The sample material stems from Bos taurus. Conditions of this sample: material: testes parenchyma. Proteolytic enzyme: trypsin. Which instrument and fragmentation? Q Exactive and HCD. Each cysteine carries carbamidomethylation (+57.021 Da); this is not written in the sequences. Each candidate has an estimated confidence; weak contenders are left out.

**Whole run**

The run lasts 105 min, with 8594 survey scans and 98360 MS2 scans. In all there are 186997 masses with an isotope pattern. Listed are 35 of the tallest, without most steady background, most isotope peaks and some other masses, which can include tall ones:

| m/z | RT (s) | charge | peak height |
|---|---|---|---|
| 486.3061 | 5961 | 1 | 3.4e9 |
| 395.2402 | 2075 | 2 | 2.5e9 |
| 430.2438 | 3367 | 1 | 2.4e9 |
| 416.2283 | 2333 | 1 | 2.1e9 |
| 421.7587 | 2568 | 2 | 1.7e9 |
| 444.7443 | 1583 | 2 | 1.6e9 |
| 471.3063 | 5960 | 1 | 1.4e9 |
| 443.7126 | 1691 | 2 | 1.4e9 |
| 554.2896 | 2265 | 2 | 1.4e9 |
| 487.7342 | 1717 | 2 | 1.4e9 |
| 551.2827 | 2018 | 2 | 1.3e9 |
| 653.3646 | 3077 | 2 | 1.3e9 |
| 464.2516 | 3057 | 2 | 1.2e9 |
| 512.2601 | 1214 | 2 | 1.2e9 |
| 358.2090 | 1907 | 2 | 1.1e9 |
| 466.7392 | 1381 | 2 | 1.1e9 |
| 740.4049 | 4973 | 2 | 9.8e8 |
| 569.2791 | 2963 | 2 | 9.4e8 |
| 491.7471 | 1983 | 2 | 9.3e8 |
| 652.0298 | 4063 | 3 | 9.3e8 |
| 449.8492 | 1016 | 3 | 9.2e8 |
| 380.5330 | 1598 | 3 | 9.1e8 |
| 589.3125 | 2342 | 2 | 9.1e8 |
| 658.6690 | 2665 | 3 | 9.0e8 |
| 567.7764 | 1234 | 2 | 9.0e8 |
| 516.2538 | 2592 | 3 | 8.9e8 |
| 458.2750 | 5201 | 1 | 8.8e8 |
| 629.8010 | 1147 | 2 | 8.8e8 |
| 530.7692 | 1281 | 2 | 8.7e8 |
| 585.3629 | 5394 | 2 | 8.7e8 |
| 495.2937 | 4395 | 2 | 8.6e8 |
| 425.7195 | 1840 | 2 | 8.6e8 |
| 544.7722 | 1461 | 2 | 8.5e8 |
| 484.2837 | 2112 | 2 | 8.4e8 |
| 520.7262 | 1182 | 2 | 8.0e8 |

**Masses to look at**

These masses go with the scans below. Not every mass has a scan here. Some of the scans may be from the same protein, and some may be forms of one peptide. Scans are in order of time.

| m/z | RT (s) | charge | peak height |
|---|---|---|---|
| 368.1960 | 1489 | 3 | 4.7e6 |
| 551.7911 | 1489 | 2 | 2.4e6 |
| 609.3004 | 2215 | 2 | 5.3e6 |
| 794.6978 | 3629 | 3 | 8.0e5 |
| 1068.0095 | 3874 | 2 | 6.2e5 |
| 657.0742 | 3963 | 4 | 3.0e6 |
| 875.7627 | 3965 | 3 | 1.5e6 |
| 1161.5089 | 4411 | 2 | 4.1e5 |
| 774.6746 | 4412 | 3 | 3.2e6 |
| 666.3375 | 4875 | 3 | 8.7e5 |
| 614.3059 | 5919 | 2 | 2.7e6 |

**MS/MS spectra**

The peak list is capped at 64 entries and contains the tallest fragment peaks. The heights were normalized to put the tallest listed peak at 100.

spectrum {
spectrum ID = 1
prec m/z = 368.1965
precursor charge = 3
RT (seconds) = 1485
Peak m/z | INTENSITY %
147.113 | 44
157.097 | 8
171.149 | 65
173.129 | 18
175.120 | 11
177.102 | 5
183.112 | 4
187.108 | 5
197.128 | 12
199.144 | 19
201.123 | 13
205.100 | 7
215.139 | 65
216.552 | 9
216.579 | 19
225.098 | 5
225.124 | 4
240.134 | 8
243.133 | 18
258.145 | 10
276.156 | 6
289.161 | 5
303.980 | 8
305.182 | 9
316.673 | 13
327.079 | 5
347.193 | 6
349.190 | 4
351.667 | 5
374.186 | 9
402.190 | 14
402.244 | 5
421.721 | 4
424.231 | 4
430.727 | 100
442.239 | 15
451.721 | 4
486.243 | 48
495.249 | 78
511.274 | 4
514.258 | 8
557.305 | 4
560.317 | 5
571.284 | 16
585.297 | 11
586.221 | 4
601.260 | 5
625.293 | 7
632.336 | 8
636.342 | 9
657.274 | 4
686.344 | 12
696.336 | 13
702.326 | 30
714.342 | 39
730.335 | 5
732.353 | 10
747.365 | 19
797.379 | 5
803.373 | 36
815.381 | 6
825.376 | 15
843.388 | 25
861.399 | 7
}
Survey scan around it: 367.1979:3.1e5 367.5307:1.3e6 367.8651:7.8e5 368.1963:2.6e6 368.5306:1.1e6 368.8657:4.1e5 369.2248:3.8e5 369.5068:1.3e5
Marked peaks: [(147.113, "y1"), (215.139, "a2"), (225.124, "b2-18"), (243.133, "b2"), (258.145, "y2-18"), (276.156, "y2"), (316.673, "y5^2"), (347.193, "y3"), (374.186, "y6^2"), (421.721, "y7-18^2"), (430.727, "y7^2"), (486.243, "y8-18^2"), (495.249, "y8^2"), (632.336, "y5"), (730.335, "y6-17"), (747.365, "y6")]
Rank 1: LEIDREAEK (prob. 0.99)
From: Leucine-rich repeat-containing protein 59 (LRRC59, Q5E9X4)
Probably co-isolated: VVVTMEHSAK (3+), giving b2 199.144, y3 305.182, y4 442.239, y5 571.284, y6 702.326, y7 803.373

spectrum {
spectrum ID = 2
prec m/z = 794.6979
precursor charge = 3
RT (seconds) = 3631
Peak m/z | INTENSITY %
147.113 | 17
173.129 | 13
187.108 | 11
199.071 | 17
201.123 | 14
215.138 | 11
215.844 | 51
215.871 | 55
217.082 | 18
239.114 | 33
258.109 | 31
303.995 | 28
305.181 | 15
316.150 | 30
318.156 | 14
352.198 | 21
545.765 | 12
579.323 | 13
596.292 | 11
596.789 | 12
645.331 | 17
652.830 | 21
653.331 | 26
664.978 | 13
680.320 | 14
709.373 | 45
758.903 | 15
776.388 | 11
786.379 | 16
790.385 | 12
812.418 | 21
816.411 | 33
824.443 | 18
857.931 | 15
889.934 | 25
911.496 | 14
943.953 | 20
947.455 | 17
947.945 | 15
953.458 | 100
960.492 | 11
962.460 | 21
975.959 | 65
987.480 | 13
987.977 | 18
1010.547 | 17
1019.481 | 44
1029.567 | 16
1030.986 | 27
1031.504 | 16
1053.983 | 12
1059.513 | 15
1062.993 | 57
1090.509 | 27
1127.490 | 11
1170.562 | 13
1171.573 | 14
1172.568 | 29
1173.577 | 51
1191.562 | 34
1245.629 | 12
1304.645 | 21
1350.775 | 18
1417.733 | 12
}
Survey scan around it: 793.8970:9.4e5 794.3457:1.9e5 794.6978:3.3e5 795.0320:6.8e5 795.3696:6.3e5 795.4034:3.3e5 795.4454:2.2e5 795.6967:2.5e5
Marked peaks: [(147.113, "y1"), (199.071, "internal-ES-18"), (201.123, "y2-17"), (215.138, "internal-LT"), (217.082, "internal-ES"), (239.114, "internal-TH"), (258.109, "b3"), (305.181, "y3"), (352.198, "internal-LTH"), (545.765, "y10^2"), (596.292, "y11^2"), (596.789, "y11^2 13C"), (652.830, "y12^2"), (653.331, "y12^2 13C"), (709.373, "y13^2"), (758.903, "y14^2"), (816.411, "y15^2"), (857.931, "y16-64^2"), (889.934, "y16^2"), (947.455, "y17^2"), (953.458, "y9"), (975.959, "y18^2"), (987.480, "y19-64^2"), (987.977, "y19-64^2 13C"), (1019.481, "y19^2"), (1030.986, "y20-64^2"), (1053.983, "y20-18^2"), (1062.993, "y20^2"), (1090.509, "y10"), (1191.562, "y11"), (1304.645, "y12"), (1417.733, "y13")]
Rank 1: GAESSGDM[Oxidation]DVLLTHPSFTSESAK (prob. 0.99)
From: DNA polymerase beta (POLB, Q27958)

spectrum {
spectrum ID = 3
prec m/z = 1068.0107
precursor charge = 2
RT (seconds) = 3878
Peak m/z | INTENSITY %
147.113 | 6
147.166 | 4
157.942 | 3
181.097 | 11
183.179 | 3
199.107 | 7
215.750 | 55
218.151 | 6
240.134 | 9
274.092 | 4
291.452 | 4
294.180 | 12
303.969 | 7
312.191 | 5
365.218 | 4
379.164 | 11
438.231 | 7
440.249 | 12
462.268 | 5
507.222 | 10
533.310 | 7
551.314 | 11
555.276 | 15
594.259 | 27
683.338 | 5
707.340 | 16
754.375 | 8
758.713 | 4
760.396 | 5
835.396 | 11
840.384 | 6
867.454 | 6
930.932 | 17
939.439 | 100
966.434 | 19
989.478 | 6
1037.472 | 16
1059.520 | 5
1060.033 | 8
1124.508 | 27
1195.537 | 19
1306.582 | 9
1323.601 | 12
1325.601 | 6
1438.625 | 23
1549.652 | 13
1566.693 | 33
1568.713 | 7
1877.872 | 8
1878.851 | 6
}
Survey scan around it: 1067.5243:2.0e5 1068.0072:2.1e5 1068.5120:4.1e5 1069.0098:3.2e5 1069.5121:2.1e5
Marked peaks: [(147.113, "y1"), (181.097, "internal-PT-18"), (199.107, "internal-PT"), (218.151, "y2"), (240.134, "b3-18"), (294.180, "internal-PTI-18"), (312.191, "internal-PTI"), (438.231, "b5-18"), (440.249, "internal-PTIQ"), (507.222, "y4"), (551.314, "b6-18"), (555.276, "internal-PTIQD"), (594.259, "y5"), (683.338, "internal-PTIQDQ"), (707.340, "y6"), (835.396, "y7"), (840.384, "y15^2"), (930.932, "y17-17^2"), (939.439, "y17^2"), (966.434, "y8"), (1037.472, "y9"), (1124.508, "y10"), (1195.537, "y11"), (1306.582, "y12-17"), (1323.601, "y12"), (1438.625, "y13"), (1549.652, "y14-17"), (1566.693, "y14"), (1877.872, "y17")]
Rank 1: ASVPTIQDQASAMQLSQ[Deamidated]CAK (prob. 0.95)
From: Talin 1 (TLN1, A0AAA9RW41)

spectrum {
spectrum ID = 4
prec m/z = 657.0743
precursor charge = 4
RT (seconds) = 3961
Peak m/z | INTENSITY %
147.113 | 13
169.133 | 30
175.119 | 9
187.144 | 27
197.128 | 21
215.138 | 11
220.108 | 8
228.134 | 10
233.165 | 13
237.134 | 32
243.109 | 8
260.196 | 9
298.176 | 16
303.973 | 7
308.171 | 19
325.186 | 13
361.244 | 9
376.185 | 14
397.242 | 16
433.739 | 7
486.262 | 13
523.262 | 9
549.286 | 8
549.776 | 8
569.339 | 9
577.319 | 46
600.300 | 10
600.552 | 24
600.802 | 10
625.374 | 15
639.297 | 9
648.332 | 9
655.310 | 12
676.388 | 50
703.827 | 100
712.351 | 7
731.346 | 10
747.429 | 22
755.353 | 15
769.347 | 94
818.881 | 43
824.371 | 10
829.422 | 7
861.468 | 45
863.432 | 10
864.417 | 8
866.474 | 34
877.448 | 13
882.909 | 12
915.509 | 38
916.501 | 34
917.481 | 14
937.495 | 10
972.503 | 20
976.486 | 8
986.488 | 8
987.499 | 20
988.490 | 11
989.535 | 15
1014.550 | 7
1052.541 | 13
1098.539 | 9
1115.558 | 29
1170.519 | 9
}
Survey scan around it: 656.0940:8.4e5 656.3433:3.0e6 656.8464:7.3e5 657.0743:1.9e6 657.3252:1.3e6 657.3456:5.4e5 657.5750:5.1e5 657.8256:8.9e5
Marked peaks: [(147.113, "y1"), (187.144, "internal-TI-28"), (197.128, "internal-TI-18"), (215.138, "internal-TI"), (228.134, "internal-VQ"), (237.134, "b2"), (243.109, "internal-QN"), (260.196, "y2"), (308.171, "b3"), (361.244, "y3"), (486.262, "y9-18^2"), (577.319, "y5"), (676.388, "y6"), (703.827, "b12^2"), (747.429, "y7"), (769.347, "b13^2"), (818.881, "b14^2"), (824.371, "b7"), (861.468, "y8"), (882.909, "b15^2"), (972.503, "y9-17")]
Rank 1: VHAIQCDVRDPDMVQNAVSETIK (prob. 0.99)
From: 2,4-dienoyl-CoA reductase [(3E)-enoyl-CoA-producing], mitochondrial (DECR1, A0A3Q1LNW7)

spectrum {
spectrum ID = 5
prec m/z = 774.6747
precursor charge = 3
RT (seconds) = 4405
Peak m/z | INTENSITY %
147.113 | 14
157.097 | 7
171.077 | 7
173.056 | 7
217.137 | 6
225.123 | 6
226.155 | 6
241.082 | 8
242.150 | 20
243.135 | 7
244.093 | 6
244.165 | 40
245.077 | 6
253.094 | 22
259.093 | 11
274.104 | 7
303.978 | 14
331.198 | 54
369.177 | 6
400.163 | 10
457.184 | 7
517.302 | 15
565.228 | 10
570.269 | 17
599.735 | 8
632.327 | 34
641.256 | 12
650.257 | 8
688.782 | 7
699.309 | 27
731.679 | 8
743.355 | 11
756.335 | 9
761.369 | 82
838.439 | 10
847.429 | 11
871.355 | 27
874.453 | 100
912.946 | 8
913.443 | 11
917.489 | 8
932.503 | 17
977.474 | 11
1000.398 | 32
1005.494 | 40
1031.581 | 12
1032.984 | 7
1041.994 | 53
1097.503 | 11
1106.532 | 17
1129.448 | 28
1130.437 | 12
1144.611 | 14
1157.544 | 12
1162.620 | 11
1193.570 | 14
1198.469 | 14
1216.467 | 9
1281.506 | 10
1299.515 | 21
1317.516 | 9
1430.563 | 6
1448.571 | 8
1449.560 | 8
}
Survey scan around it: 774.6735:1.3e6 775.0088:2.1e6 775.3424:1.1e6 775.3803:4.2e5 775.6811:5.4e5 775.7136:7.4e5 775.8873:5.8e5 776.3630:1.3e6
Marked peaks: [(147.113, "y1"), (157.097, "y3-18^2"), (173.056, "internal-GD"), (225.123, "internal-LE-18"), (226.155, "y2-18"), (241.082, "internal-EE-18"), (243.135, "internal-LE"), (244.165, "y2"), (245.077, "internal-DE"), (253.094, "b2"), (259.093, "internal-EE"), (331.198, "y3"), (400.163, "b3"), (457.184, "b4"), (517.302, "y5"), (565.228, "b10^2"), (570.269, "b5"), (599.735, "b11-18^2"), (632.327, "y6"), (650.257, "b12-18^2"), (699.309, "b6"), (743.355, "y7-18"), (756.335, "b7"), (761.369, "y7"), (871.355, "b8"), (874.453, "y8"), (1000.398, "b9"), (1005.494, "y9"), (1106.532, "y10"), (1129.448, "b10"), (1193.570, "y11"), (1198.469, "b11-18"), (1216.467, "b11"), (1299.515, "b12-18"), (1317.516, "b12"), (1430.563, "b13-18"), (1448.571, "b13")]
Rank 1: DHFGLEGDEESTMLEDSVSPK (prob. 0.99)
From: Talin 1 (TLN1, A0AAA9RW41)
Probably co-isolated: DASLMVTNDGATILK (2+), giving b3 274.104, y9 932.503, y10 1031.581, y11 1162.620

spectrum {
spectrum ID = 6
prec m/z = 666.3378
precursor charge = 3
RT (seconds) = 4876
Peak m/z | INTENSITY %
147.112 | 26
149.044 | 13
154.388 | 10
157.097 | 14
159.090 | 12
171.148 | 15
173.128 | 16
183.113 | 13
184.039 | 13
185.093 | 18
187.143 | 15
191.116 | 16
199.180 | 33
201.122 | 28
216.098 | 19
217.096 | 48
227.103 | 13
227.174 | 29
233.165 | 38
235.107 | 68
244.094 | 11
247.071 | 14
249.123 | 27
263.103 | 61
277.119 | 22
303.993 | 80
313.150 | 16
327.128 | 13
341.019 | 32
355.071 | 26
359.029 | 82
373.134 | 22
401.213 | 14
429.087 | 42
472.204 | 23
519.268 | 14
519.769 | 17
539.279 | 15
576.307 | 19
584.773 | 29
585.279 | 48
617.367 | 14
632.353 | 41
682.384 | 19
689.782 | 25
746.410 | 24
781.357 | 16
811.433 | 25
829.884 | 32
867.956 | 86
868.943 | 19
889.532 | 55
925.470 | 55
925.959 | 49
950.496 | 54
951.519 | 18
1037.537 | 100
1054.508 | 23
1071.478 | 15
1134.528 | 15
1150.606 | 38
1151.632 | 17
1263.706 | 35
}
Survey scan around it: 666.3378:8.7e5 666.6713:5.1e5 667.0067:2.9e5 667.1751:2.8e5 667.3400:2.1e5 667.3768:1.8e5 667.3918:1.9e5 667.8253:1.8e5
Marked peaks: [(147.112, "y1"), (235.107, "a2"), (244.094, "internal-GGE"), (263.103, "b2"), (373.134, "internal-GGEE"), (519.268, "y9^2"), (519.769, "y9^2 13C"), (617.367, "y5"), (632.353, "y11^2"), (746.410, "y13^2"), (867.956, "y16^2"), (925.470, "y17^2"), (925.959, "b17^2"), (950.496, "y8"), (1037.537, "y9"), (1150.606, "y10"), (1263.706, "y11")]
Rank 1: FDGGEEVLISGEFNSLRK (prob. 0.99)
From: 2,4-dienoyl-CoA reductase [(3E)-enoyl-CoA-producing], mitochondrial (DECR1, A0A3Q1LNW7)

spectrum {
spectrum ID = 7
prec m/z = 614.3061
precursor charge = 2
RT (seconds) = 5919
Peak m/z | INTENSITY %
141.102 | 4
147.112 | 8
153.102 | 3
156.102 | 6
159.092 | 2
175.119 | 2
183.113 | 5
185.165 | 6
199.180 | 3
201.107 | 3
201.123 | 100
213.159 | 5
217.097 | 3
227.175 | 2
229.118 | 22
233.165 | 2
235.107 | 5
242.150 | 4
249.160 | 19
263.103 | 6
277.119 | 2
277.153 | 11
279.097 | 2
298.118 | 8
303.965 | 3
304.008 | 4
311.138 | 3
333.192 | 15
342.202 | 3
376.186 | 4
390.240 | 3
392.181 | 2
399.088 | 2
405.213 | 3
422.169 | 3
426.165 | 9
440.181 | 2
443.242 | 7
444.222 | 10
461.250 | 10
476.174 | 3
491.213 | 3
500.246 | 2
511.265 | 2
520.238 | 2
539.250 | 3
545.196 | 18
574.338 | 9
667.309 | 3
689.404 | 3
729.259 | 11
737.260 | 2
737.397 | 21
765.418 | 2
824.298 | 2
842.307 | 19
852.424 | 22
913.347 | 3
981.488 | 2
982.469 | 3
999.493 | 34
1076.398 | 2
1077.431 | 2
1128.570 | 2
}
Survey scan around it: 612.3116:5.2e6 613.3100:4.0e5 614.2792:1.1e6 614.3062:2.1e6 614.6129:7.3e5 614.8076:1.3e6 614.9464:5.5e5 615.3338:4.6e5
Marked peaks: [(147.112, "y1"), (159.092, "immonium W"), (201.123, "a2"), (229.118, "b2"), (235.107, "internal-FD-28"), (242.150, "internal-IQ"), (249.160, "internal-YI-28"), (263.103, "internal-FD"), (277.153, "internal-YI"), (279.097, "internal-DY"), (333.192, "y2"), (376.186, "b3"), (392.181, "internal-DYI"), (405.213, "internal-YIQ"), (426.165, "internal-FDY"), (443.242, "y3-18"), (444.222, "y3-17"), (461.250, "y3"), (491.213, "b4"), (500.246, "y7^2"), (520.238, "internal-DYIQ"), (539.250, "internal-IFDY"), (574.338, "y4"), (737.397, "y5"), (852.424, "y6"), (981.488, "y7-18"), (982.469, "y7-17"), (999.493, "y7")]
Rank 1: DIFDYIQWK (prob. 0.99)
From: DNA polymerase beta (POLB, Q27958)

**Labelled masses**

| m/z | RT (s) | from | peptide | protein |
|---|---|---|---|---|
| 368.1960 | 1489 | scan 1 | LEIDREAEK | LRRC59 |
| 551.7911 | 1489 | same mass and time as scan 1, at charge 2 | LEIDREAEK | LRRC59 |
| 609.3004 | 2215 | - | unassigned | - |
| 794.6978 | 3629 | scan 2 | GAESSGDM[Oxidation]DVLLTHPSFTSESAK | POLB |
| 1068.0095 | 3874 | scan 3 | ASVPTIQDQASAMQLSQ[Deamidated]CAK | TLN1 |
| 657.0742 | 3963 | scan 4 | VHAIQCDVRDPDMVQNAVSETIK | DECR1 |
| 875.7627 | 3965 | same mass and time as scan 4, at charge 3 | VHAIQCDVRDPDMVQNAVSETIK | DECR1 |
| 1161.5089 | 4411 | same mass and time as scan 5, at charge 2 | DHFGLEGDEESTMLEDSVSPK | TLN1 |
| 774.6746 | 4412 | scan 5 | DHFGLEGDEESTMLEDSVSPK | TLN1 |
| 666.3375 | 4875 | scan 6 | FDGGEEVLISGEFNSLRK | DECR1 |
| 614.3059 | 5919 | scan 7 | DIFDYIQWK | POLB |

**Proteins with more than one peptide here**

- Scans 2 and 7: 2 peptides of DNA polymerase beta (POLB, Q27958). These scans cover residues 184-206 and 318-326 of its 335 residues.
- Scans 3 and 5: 2 peptides of Talin 1 (TLN1, A0AAA9RW41). These scans cover residues 407-427 and 1023-1042 of its 2558 residues.
- Scans 4 and 6: 2 peptides of 2,4-dienoyl-CoA reductase [(3E)-enoyl-CoA-producing], mitochondrial (DECR1, A0A3Q1LNW7). These scans cover residues 105-127 and 293-310 of its 329 residues.